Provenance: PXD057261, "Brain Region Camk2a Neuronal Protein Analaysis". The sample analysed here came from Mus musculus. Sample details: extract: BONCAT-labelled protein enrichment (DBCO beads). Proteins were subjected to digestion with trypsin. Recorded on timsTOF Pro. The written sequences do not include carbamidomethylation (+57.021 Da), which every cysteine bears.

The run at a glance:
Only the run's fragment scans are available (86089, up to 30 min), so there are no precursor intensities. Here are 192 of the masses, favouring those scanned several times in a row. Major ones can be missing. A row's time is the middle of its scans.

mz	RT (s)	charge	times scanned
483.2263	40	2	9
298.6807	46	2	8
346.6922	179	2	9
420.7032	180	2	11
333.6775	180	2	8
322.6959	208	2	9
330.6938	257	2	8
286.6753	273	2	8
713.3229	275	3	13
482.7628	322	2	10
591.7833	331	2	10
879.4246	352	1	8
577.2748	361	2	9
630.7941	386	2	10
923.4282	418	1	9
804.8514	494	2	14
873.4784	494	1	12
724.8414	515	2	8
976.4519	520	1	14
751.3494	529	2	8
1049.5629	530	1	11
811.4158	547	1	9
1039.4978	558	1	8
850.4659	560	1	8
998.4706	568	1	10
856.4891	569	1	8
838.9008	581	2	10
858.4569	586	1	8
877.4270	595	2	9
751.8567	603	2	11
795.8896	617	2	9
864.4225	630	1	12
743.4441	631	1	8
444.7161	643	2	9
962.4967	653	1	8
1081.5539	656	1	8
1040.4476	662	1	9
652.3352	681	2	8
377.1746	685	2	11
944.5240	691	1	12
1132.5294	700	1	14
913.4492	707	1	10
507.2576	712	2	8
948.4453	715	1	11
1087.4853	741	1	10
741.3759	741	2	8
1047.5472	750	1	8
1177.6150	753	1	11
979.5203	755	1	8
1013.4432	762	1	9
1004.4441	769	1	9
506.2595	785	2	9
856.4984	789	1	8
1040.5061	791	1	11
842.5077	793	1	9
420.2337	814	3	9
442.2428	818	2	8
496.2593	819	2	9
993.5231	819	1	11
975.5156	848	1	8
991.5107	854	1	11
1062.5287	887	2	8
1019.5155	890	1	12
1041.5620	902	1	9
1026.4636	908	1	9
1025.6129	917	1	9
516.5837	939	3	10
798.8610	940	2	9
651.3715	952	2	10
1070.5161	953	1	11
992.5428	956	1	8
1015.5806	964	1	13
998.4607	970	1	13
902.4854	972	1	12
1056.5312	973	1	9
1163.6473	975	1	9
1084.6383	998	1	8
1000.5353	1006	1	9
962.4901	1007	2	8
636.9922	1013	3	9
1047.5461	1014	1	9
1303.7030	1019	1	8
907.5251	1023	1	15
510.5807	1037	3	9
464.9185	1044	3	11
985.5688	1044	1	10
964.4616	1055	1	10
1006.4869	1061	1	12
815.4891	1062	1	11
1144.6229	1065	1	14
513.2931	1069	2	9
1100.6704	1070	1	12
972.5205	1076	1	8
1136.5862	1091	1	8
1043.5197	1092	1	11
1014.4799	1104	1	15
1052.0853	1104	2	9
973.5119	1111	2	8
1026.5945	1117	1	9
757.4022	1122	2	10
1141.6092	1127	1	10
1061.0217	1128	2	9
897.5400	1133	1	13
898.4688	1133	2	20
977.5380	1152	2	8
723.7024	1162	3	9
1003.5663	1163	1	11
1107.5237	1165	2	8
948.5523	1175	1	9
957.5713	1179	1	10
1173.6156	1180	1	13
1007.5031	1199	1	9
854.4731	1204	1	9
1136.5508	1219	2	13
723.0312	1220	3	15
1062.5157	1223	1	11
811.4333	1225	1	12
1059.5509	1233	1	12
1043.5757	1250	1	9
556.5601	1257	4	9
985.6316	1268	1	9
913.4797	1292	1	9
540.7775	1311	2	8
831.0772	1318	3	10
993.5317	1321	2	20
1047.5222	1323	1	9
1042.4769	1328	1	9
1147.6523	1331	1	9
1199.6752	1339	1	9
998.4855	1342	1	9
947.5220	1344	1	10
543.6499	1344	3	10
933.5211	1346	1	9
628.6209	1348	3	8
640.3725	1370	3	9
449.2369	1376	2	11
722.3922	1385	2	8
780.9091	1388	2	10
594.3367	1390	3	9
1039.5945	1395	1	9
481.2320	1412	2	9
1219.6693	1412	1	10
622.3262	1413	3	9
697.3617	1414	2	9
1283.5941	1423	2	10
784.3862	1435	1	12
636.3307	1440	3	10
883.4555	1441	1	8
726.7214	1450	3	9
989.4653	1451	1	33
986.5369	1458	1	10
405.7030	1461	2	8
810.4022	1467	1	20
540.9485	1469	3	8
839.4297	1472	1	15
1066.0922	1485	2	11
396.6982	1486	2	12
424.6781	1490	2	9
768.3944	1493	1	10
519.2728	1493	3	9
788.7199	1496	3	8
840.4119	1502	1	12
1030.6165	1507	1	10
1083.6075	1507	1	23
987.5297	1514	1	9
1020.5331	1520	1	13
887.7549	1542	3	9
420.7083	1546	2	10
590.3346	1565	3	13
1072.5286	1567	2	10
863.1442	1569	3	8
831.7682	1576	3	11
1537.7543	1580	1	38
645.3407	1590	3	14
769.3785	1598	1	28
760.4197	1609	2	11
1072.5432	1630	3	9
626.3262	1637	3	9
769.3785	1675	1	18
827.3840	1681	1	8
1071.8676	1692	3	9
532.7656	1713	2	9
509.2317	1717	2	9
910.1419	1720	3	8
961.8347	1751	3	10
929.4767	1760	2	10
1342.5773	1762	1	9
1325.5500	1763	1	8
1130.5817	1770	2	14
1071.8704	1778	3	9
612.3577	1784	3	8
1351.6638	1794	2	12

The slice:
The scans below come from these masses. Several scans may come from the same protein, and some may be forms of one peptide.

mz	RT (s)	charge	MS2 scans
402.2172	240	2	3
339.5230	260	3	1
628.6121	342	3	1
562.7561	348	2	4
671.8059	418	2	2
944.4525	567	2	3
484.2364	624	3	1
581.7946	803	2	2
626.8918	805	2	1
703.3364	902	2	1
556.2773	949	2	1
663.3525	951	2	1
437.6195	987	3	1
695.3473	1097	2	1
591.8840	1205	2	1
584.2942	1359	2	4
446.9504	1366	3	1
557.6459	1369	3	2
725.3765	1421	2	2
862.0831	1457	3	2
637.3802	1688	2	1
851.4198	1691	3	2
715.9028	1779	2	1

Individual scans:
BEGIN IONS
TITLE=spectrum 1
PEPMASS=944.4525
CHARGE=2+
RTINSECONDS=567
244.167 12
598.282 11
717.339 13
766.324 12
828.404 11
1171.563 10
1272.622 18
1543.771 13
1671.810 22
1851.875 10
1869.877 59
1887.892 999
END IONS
Potential peptides:
1. SEQGTLTSSESHSEAIPK, 0.90
Source protein: Disks large-associated protein 4 (Dlgap4, B1AZP2)
Ions assigned:
- y2, 244.167
- b6-H2O, 598.282
- b7, 717.339
- b15^2+, 766.324
- y11, 1171.563
- y12, 1272.622
- y15, 1543.771
- y16, 1671.810
- prec, 1887.892

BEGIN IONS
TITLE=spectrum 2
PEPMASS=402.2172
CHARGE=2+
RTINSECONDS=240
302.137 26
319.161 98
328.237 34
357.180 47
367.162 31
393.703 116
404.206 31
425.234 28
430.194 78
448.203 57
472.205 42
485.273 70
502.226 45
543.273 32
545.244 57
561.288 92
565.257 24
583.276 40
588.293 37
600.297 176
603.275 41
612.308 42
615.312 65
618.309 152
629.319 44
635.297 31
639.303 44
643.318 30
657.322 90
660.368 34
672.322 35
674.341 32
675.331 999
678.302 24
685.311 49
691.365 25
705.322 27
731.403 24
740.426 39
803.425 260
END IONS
Potential peptides:
1. KGGLEDGK, 0.99
Source protein: Disks large-associated protein 4 (Dlgap4, B1AZP2)
Ions assigned:
- y3-NH3, 302.137
- y3, 319.161
- prec-NH3^2+, 393.703
- y4-H2O, 430.194
- y4, 448.203
- b5, 485.273
- y5-H2O, 543.273
- y5, 561.288
- b6-NH3, 583.276
- b6, 600.297
- y6, 618.309
- b7, 657.322
- y7, 675.331
- prec, 803.425

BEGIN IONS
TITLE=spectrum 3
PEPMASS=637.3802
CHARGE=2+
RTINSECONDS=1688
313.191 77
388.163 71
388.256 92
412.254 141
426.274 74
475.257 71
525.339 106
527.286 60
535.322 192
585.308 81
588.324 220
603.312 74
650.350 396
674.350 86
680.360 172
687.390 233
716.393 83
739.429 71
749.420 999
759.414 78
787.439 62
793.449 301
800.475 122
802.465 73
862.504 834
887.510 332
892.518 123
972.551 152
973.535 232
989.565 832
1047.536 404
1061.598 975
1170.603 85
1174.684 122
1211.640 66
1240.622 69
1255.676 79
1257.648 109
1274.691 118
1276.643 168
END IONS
Potential peptides:
1. VLAQIVDFLQK, 0.99
Source protein: Ubiquitin carboxyl-terminal hydrolase 45 (Usp45, Q8K387)
Ions assigned:
- y3, 388.256
- b4, 412.254
- LAQI internal, 426.274
- IVDF internal, 475.257
- b5, 525.339
- y4, 535.322
- y5, 650.350
- b7, 739.429
- y6, 749.420
- y7, 862.504
- y8-H2O, 972.551
- y8-NH3, 973.535
- y9, 1061.598
- y10, 1174.684

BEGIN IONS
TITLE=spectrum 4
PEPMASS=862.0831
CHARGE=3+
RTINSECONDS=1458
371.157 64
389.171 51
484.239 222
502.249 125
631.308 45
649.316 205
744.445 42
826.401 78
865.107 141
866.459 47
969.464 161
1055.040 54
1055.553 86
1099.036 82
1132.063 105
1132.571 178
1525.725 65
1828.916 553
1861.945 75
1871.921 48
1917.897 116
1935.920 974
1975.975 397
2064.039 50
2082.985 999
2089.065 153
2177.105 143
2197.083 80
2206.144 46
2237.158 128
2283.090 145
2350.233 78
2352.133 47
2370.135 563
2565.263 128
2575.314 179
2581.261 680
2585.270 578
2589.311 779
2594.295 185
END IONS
Potential peptides:
1. DVSSLFPDVVNCM[Dioxidation]QTDNLELKK, 0.35
Source protein: AP-2 complex subunit beta (Ap2b1, Q9DBG3), if the peptide is right
Ions assigned:
- b4-H2O, 371.157
- b4, 389.171
- b5-H2O, 484.239
- b5, 502.249
- b6-H2O, 631.308
- b6, 649.316
- y12, 1525.725
- y16-H2O, 1917.897
- y16, 1935.920
- y17, 2082.985
- y19, 2283.090
- y20-H2O, 2352.133
- y20, 2370.135

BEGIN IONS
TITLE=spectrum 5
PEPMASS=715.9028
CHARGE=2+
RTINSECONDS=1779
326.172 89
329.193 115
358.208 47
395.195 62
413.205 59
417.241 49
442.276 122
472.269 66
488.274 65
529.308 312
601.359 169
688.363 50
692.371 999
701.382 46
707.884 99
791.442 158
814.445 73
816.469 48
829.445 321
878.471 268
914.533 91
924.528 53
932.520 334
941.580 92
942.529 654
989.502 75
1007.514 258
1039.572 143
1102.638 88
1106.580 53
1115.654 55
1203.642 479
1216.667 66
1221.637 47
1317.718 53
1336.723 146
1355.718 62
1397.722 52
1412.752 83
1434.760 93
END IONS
Potential peptides:
1. LTNGIW[Dioxidation]ILAELR, 0.40
Source protein: AP-2 complex subunit beta (Ap2b1, Q9DBG3), if the peptide is right
Ions assigned:
- y3, 417.241
- y4, 488.274
- y5, 601.359
- y7, 932.520
- y9, 1102.638
- y10, 1216.667
- y11, 1317.718

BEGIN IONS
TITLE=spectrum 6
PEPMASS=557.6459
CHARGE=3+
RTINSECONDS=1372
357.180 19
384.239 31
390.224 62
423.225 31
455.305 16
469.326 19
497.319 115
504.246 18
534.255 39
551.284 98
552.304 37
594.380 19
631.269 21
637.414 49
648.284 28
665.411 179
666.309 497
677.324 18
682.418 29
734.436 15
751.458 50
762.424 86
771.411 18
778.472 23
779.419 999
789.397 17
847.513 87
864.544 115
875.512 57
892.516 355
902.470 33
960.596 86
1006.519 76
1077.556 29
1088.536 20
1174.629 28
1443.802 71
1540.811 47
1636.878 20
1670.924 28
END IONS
Potential peptides:
1. INRLPANLLDQFEK, 0.99
Source protein: Disks large-associated protein 4 (Dlgap4, B1AZP2)
Ions assigned:
- LDQ internal, 357.180
- b3, 384.239
- b7^2+, 390.224
- y3, 423.225
- a4, 469.326
- b4, 497.319
- LDQF internal, 504.246
- y4-NH3, 534.255
- y4, 551.284
- b10-NH3^2+, 552.304
- b5, 594.380
- a6, 637.414
- b6, 665.411
- y5, 666.309
- b7-NH3, 762.424
- y13^2+, 779.419
- b8-NH3, 875.512
- y8, 1006.519
- y9, 1077.556
- y10, 1174.629
- y12, 1443.802
- y13-NH3, 1540.811
- prec, 1670.924

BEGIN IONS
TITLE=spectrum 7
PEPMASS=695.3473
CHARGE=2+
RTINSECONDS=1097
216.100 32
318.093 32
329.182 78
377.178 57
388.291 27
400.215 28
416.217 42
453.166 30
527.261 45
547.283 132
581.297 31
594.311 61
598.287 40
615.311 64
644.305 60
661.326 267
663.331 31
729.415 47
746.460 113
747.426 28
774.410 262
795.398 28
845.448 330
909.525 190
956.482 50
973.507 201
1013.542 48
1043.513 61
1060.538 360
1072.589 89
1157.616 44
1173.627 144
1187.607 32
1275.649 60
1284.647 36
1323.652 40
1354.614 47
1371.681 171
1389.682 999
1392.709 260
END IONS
Potential peptides:
1. DSDYYNMLLKK, 0.90
Source protein: AP-2 complex subunit beta (Ap2b1, Q9DBG3)
Ions assigned:
- b3, 318.093
- y3, 388.291
- y9^2+, 594.311
- y6, 746.460
- y7, 909.525
- y8, 1072.589
- y9, 1187.607
- prec, 1389.682
Likely also present: SQLSQALNGLSDR [z=2] - b2 216.100, b3 329.182, y3 377.178, b4 416.217, y5 547.283, b6 615.311, y6 661.326, y7 774.410, y8 845.448, y9 973.507, y10 1060.538, y11 1173.627

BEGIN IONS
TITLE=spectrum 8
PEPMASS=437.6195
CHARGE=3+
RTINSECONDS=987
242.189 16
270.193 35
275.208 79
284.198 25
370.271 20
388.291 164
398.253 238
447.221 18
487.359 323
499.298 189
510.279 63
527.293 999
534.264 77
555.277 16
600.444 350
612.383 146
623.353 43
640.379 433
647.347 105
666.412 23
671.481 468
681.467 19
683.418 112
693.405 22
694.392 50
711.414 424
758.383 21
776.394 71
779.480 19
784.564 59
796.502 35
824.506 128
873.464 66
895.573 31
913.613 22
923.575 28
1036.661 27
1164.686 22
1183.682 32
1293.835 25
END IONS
Potential peptides:
1. RLQELALVLKK, 0.99
Source protein: Transmembrane protein 120A (Tmem120a, Q8C1E7)
Ions assigned:
- b2, 270.193
- y2, 275.208
- ALV internal, 284.198
- y3, 388.291
- b3, 398.253
- y4, 487.359
- a4, 499.298
- b4, 527.293
- y5, 600.444
- a5, 612.383
- b5-NH3, 623.353
- b5, 640.379
- y6, 671.481
- a6, 683.418
- b6-H2O, 693.405
- b6-NH3, 694.392
- b6, 711.414
- y7, 784.564
- a7, 796.502
- b7, 824.506
- a8, 895.573
- y8, 913.613
- b8, 923.575
- b9, 1036.661

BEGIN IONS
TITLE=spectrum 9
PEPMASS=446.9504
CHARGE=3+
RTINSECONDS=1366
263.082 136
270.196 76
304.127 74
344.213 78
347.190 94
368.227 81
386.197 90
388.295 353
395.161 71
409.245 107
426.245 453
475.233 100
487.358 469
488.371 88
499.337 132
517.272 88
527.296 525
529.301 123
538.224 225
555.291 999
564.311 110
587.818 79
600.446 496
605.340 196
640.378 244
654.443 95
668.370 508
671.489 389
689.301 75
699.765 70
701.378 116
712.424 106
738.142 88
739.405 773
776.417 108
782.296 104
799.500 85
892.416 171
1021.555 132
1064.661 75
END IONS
Relative to scan 8, this peptide measures about 27.99 Da heavier. Shared peaks include scan 8's y3, y4, y5 and y6. Moved by the same mass: scan 8's b3 to 426.245, b4 to 555.291, b5 to 668.370, b6 to 739.405, b9 to 1064.661.
Potential peptides:
1. [Formyl]-RLQELALVLKK, 0.70
Source protein: Transmembrane protein 120A (Tmem120a, Q8C1E7), if the peptide is right
Ions assigned:
- a2, 270.196
- y3, 388.295
- b3, 426.245
- y4, 487.358
- a4, 527.296
- b4, 555.291
- y5, 600.446
- a5, 640.378
- y6-NH3, 654.443
- b5, 668.370
- y6, 671.489
- b6, 739.405
- b9, 1064.661

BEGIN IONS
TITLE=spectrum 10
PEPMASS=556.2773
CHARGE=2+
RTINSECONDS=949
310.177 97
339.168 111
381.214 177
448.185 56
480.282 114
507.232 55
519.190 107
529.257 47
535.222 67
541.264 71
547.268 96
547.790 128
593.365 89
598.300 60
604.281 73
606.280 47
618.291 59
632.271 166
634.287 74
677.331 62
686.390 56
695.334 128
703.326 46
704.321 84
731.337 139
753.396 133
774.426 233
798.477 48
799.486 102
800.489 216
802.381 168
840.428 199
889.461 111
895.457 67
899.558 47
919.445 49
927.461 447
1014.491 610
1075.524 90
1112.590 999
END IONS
Potential peptides:
1. PSSSCLVAYK, 0.99
Source protein: Disks large-associated protein 4 (Dlgap4, B1AZP2)
Ions assigned:
- y2, 310.177
- y3, 381.214
- SSCL internal, 448.185
- y4, 480.282
- b5, 519.190
- prec-H2O^2+, 547.268
- y5, 593.365
- b6, 632.271
- b7, 731.337
- y6, 753.396
- b8, 802.381
- y7, 840.428
- y8, 927.461
- y9, 1014.491

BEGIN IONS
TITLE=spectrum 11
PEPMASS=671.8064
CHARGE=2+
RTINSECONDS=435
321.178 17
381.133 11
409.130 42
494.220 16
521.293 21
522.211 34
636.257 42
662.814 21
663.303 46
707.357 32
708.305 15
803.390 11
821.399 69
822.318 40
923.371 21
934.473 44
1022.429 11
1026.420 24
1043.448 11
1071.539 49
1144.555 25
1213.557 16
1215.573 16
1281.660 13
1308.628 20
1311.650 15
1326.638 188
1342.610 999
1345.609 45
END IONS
Potential peptides:
1. [Glu->pyro-Glu]-ECHLNADTVSSK, 0.90
Source protein: AP-2 complex subunit beta (Ap2b1, Q9DBG3)
Ions assigned:
- y3, 321.178
- a3, 381.133
- b3, 409.130
- a4, 494.220
- y5, 521.293
- b4, 522.211
- b5, 636.257
- prec-H2O^2+, 662.814
- prec-NH3^2+, 663.303
- y7, 707.357
- y8-H2O, 803.390
- y8, 821.399
- b7, 822.318
- b8, 923.371
- y9, 934.473
- b9, 1022.429
- y10, 1071.539
- y11-H2O, 1213.557
- prec, 1342.610

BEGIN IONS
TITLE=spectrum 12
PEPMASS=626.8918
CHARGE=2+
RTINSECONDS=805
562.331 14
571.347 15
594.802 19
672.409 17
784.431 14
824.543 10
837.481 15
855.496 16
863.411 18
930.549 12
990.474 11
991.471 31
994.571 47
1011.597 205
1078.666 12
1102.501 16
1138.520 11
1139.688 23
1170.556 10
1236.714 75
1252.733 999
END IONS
Potential peptides:
1. LKPLEVELRR, 0.90
Source protein: Transmembrane emp24 domain-containing protein 10 (Tmed10, Q9D1D4)
Ions assigned:
- y5, 672.409
- y6-NH3, 784.431
- y8-NH3, 994.571
- y8, 1011.597
- b9, 1078.666
- y9, 1139.688

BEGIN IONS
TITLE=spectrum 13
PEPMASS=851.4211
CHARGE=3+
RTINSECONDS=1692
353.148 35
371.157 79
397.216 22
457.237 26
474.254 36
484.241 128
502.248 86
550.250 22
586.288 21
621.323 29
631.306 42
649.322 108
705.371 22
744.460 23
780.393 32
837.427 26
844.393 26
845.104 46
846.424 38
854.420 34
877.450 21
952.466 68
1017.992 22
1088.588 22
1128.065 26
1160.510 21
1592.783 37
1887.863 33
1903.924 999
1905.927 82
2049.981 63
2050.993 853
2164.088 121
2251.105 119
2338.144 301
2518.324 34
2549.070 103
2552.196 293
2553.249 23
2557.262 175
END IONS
Potential peptides:
1. DVSSLFPDVVNCMQTDNLELKK, 0.90
Source protein: AP-2 complex subunit beta (Ap2b1, Q9DBG3)
Ions assigned:
- b4-H2O, 371.157
- a5, 474.254
- b5-H2O, 484.241
- b5, 502.248
- a6, 621.323
- b6-H2O, 631.306
- b6, 649.322
- y6, 744.460
- y14-H2O^2+, 837.427
- y14^2+, 846.424
- y16^2+, 952.466
- y9, 1088.588
- y13, 1592.783
- y16, 1903.924
- y17, 2050.993
- y18, 2164.088
- y19, 2251.105
- y20, 2338.144

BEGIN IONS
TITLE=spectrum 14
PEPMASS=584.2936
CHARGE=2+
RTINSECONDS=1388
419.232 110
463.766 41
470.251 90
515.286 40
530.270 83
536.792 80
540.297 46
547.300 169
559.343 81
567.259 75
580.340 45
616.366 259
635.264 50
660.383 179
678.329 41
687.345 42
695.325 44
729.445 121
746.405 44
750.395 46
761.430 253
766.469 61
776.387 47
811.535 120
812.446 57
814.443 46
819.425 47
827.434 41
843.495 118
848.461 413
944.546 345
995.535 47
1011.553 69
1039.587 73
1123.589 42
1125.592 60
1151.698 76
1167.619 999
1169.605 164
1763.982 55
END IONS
Potential peptides:
1. DGFSTLQFPR, 0.99
Source protein: Disks large-associated protein 4 (Dlgap4, B1AZP2)
Ions assigned:
- y4-NH3, 530.270
- y4, 547.300
- y5, 660.383
- y6, 761.430
- y7, 848.461
- y8, 995.535

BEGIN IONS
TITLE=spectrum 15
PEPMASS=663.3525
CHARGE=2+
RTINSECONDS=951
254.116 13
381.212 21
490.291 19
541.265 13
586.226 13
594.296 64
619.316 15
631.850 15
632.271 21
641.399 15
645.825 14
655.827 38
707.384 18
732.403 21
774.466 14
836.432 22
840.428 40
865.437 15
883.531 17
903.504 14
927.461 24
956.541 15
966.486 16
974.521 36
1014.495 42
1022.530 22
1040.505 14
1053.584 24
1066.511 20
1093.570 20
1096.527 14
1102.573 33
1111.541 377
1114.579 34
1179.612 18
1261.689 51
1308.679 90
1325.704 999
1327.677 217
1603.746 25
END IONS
Relative to scan 10, the neutral mass is about 214.15 Da heavier. Recurring here: scan 10's y3, y7, y8 and y9.
Potential peptides:
1. TLPSSSCLVAYK, 0.90
Source protein: Disks large-associated protein 4 (Dlgap4, B1AZP2)
Ions assigned:
- y3, 381.212
- PSSSCL internal, 632.271
- y7, 840.428
- y8, 927.461
- y9, 1014.495
- y10, 1111.541

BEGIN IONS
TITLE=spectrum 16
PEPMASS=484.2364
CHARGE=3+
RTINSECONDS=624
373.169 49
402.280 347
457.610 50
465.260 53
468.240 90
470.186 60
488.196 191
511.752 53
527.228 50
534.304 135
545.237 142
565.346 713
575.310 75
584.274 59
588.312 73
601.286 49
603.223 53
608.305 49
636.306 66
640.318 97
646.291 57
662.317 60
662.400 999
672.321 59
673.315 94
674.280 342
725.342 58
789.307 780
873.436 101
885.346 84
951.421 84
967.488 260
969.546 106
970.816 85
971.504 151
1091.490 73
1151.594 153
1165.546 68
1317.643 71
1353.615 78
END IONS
Potential peptides:
1. [Formyl]-CLKDEDPYVRK, 0.85
Source protein: AP-2 complex subunit beta (Ap2b1, Q9DBG3) (or a close relative)
Ions assigned:
- KDE internal, 373.169
- y3, 402.280
- KDED internal, 488.196
- b4-H2O, 527.228
- b4, 545.237
- y4, 565.346
- y5, 662.400
- b5, 674.280
- b6, 789.307

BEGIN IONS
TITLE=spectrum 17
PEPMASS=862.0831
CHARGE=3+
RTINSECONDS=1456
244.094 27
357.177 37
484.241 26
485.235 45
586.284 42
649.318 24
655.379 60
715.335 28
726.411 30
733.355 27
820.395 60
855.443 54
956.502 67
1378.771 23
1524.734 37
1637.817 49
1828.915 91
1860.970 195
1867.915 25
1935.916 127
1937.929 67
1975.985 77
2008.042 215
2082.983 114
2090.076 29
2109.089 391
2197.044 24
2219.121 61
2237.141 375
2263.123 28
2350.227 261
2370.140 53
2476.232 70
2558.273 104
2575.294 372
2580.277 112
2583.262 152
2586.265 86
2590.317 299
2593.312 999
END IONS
Potential peptides:
1. DVSSLFPDVVNCM[Dioxidation]QTDNLELKK, 0.30
Source protein: AP-2 complex subunit beta (Ap2b1, Q9DBG3), if the peptide is right
Ions assigned:
- b5-H2O, 484.241
- b6, 649.318
- y16, 1935.916
- y17, 2082.983
- y20, 2370.140

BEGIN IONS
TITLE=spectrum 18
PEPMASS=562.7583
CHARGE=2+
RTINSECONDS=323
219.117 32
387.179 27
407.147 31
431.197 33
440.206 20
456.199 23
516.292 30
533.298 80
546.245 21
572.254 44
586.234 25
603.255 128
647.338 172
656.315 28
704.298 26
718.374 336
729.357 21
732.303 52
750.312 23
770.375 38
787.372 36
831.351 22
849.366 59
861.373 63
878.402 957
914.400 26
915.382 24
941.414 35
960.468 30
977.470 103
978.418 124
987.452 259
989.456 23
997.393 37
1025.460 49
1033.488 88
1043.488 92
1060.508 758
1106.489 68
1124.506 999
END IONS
Potential peptides:
1. M[Oxidation]VCANKEEK, 0.99
Source protein: Glutathione reductase, mitochondrial (Gsr, P47791)
Ions assigned:
- a2, 219.117
- b3, 407.147
- y7-NH3^2+, 431.197
- y4, 533.298
- y5, 647.338
- y6, 718.374
- b7-H2O, 831.351
- b7, 849.366
- y7-NH3, 861.373
- y7, 878.402
- y8-NH3, 960.468
- y8, 977.470
- b8, 978.418

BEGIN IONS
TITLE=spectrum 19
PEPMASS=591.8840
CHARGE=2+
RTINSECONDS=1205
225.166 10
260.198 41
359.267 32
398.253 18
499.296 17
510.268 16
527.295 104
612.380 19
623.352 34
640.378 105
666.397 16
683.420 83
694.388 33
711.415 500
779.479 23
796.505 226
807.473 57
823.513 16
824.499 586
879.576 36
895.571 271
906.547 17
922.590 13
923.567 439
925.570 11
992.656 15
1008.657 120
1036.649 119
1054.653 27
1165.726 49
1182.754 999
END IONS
Relative to scan 8, the neutral mass is about 128.08 Da lighter. The peaks in common include scan 8's b3, b4, b5, b6, b7, b8 and b9. Shifted by that mass: that scan's y4 to 359.267 (y3 here).
Potential peptides:
1. RLQELALVLK, 0.99
Source protein: Transmembrane protein 120A (Tmem120a, Q8C1E7)
Ions assigned:
- y2, 260.198
- y3, 359.267
- b3, 398.253
- a4, 499.296
- b4-NH3, 510.268
- b4, 527.295
- a5, 612.380
- b5-NH3, 623.352
- b5, 640.378
- a6, 683.420
- b6-NH3, 694.388
- b6, 711.415
- a7, 796.505
- b7-NH3, 807.473
- b7, 824.499
- y8-H2O, 895.571
- b8-NH3, 906.547
- b8, 923.567
- y9-H2O, 1008.657
- b9, 1036.649
- prec, 1182.754

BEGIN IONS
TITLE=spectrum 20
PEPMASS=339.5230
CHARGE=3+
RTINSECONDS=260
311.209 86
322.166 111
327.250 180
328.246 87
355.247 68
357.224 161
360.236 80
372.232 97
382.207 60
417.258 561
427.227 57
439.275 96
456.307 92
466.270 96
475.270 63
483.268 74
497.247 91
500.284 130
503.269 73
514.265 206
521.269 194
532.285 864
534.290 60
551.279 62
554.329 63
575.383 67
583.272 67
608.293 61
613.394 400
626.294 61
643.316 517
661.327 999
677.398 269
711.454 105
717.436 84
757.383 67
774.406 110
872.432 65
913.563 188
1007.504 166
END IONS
Compared with scan 2, this peptide measures about 213.13 Da heavier. Shifted by that mass: that scan's y3 to 532.285 (y5 here), y4 to 661.327 (y6 here), y5 to 774.406 (y7 here).
Potential peptides:
1. KGGLEDGKGR, 0.99
Source protein: Disks large-associated protein 4 (Dlgap4, B1AZP2)
Ions assigned:
- y6-H2O^2+, 322.166
- y3, 360.236
- y4, 417.258
- y5, 532.285
- b6-NH3, 583.272
- y6-H2O, 643.316
- y6, 661.327
- y7-NH3, 757.383
- y7, 774.406

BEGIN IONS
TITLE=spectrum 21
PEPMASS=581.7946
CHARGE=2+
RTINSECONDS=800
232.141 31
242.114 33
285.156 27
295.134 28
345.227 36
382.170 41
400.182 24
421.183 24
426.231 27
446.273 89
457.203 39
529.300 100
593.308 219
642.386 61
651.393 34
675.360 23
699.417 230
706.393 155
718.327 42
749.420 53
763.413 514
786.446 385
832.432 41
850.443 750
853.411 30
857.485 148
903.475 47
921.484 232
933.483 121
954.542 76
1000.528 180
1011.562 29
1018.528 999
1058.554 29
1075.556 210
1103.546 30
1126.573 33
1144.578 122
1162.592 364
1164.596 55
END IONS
Potential peptides:
1. SGPASGLM[Oxidation]TLGR, 0.99
Source protein: Disks large-associated protein 4 (Dlgap4, B1AZP2)
Ions assigned:
- y2, 232.141
- b3, 242.114
- y3, 345.227
- b5-H2O, 382.170
- b5, 400.182
- y4, 446.273
- b6, 457.203
- y5, 593.308
- y7-CH4SO, 699.417
- y6, 706.393
- y7, 763.413
- y8-CH4SO, 786.446
- y8-H2O, 832.432
- y8, 850.443
- y9-CH4SO, 857.485
- y9-H2O, 903.475
- y9, 921.484
- y10-CH4SO, 954.542
- y10-H2O, 1000.528
- y11-CH4SO, 1011.562
- y10, 1018.528
- y11, 1075.556
- prec, 1162.592

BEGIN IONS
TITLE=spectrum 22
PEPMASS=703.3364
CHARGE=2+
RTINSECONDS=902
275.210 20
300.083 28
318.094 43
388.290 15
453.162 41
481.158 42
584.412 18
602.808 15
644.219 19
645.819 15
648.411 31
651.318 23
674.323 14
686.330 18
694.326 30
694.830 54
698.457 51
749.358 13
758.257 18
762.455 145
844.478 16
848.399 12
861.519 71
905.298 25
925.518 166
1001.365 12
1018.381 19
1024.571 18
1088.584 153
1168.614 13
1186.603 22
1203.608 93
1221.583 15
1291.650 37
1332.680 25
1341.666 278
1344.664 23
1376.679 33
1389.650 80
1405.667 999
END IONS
Relative to scan 7, the neutral mass is about 15.98 Da heavier. Shared peaks include scan 7's b3 and y3. Moved by the same mass: that scan's y6 to 762.455, y7 to 925.518, y8 to 1088.584, y9 to 1203.608.
Potential peptides:
1. DSDYYNM[Oxidation]LLKK, 0.99
Source protein: AP-2 complex subunit beta (Ap2b1, Q9DBG3)
Ions assigned:
- y2, 275.210
- b3-H2O, 300.083
- b3, 318.094
- y3, 388.290
- a4, 453.162
- b4, 481.158
- y5-CH4SO, 584.412
- b5, 644.219
- y10^2+, 645.819
- y5, 648.411
- prec-H2O^2+, 694.326
- prec-NH3^2+, 694.830
- y6-CH4SO, 698.457
- b6, 758.257
- y6, 762.455
- y7-CH4SO, 861.519
- b7, 905.298
- y7, 925.518
- b8-NH3, 1001.365
- b8, 1018.381
- y8, 1088.584
- y9, 1203.608
- prec, 1405.667

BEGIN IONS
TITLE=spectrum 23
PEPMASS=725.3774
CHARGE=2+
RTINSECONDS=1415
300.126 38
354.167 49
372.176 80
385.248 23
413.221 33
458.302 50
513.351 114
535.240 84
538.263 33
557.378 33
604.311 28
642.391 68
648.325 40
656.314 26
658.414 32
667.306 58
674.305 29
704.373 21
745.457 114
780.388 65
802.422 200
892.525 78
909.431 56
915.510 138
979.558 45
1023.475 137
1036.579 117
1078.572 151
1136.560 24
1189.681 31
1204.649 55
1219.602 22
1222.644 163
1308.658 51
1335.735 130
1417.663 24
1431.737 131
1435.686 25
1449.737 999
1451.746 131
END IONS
Potential peptides:
1. [Formyl]-ITEYLCEPLRK, 0.85
Source protein: AP-2 complex subunit beta (Ap2b1, Q9DBG3) (or a close relative)
Ions assigned:
- b3-H2O, 354.167
- b3, 372.176
- y4, 513.351
- b4, 535.240
- y9^2+, 604.311
- y5, 642.391
- b5, 648.325
- y6, 802.422
- y7, 915.510
- y8, 1078.572
- y10, 1308.658
- prec, 1449.737

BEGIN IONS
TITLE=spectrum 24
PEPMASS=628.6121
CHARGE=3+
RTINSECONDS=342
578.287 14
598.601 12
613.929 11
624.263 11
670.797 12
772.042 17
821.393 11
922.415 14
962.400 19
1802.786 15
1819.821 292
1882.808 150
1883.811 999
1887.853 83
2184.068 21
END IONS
Potential peptides:
1. REEEM[Oxidation]RDTNESTNTR, 0.60
Source protein: Transmembrane emp24 domain-containing protein 10 (Tmed10, Q9D1D4), if the peptide is right
Ions assigned:
- y5, 578.287
- y11^2+, 670.797
- y8, 922.415
- b7, 962.400
- prec, 1883.811

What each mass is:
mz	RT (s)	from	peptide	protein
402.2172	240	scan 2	KGGLEDGK	Dlgap4
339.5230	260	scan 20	KGGLEDGKGR	Dlgap4
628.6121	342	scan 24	REEEM[Oxidation]RDTNESTNTR (uncertain)	Tmed10, if the peptide is right
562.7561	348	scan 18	M[Oxidation]VCANKEEK	Gsr
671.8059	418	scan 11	[Glu->pyro-Glu]-ECHLNADTVSSK	Ap2b1
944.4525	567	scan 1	SEQGTLTSSESHSEAIPK	Dlgap4
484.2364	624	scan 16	[Formyl]-CLKDEDPYVRK	Ap2b1 (or a close relative)
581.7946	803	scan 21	SGPASGLM[Oxidation]TLGR	Dlgap4
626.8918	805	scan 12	LKPLEVELRR	Tmed10
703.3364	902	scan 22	DSDYYNM[Oxidation]LLKK	Ap2b1
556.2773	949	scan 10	PSSSCLVAYK	Dlgap4
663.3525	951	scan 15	TLPSSSCLVAYK	Dlgap4
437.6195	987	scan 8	RLQELALVLKK	Tmem120a
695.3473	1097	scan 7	DSDYYNMLLKK	Ap2b1
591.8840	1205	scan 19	RLQELALVLK	Tmem120a
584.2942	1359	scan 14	DGFSTLQFPR	Dlgap4
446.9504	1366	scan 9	[Formyl]-RLQELALVLKK (uncertain)	Tmem120a, if the peptide is right
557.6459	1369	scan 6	INRLPANLLDQFEK	Dlgap4
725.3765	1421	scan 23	[Formyl]-ITEYLCEPLRK	Ap2b1 (or a close relative)
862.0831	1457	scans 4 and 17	DVSSLFPDVVNCM[Dioxidation]QTDNLELKK (only a guess)	Ap2b1, if the peptide is right
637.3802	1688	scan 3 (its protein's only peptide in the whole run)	VLAQIVDFLQK	Usp45 (rests on one peptide)
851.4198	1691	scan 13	DVSSLFPDVVNCMQTDNLELKK	Ap2b1
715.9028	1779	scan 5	LTNGIW[Dioxidation]ILAELR (only a guess)	Ap2b1, if the peptide is right

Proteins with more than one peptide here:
- Scans 1, 2, 6, 10, 14, 15, 20 and 21: 8 peptides of Disks large-associated protein 4 (Dlgap4, B1AZP2). These scans cover residues 97-110, 117-126, 171-180, 220-231, 547-558 and 644-661 of its 992 residues.
- Scans 7, 11, 13, 16, 22 and 23: 5 peptides of AP-2 complex subunit beta (Ap2b1, Q9DBG3). These scans cover residues 46-67, 118-139, 273-283 and 856-867 of its 937 residues. 2 of the peptides could also come from a close relative. Scans 4, 5 and 17 may belong here too.
- Scans 8 and 19: 2 peptides of Transmembrane protein 120A (Tmem120a, Q8C1E7). These scans cover residues 57-67 of its 343 residues. Scan 9 may belong here too.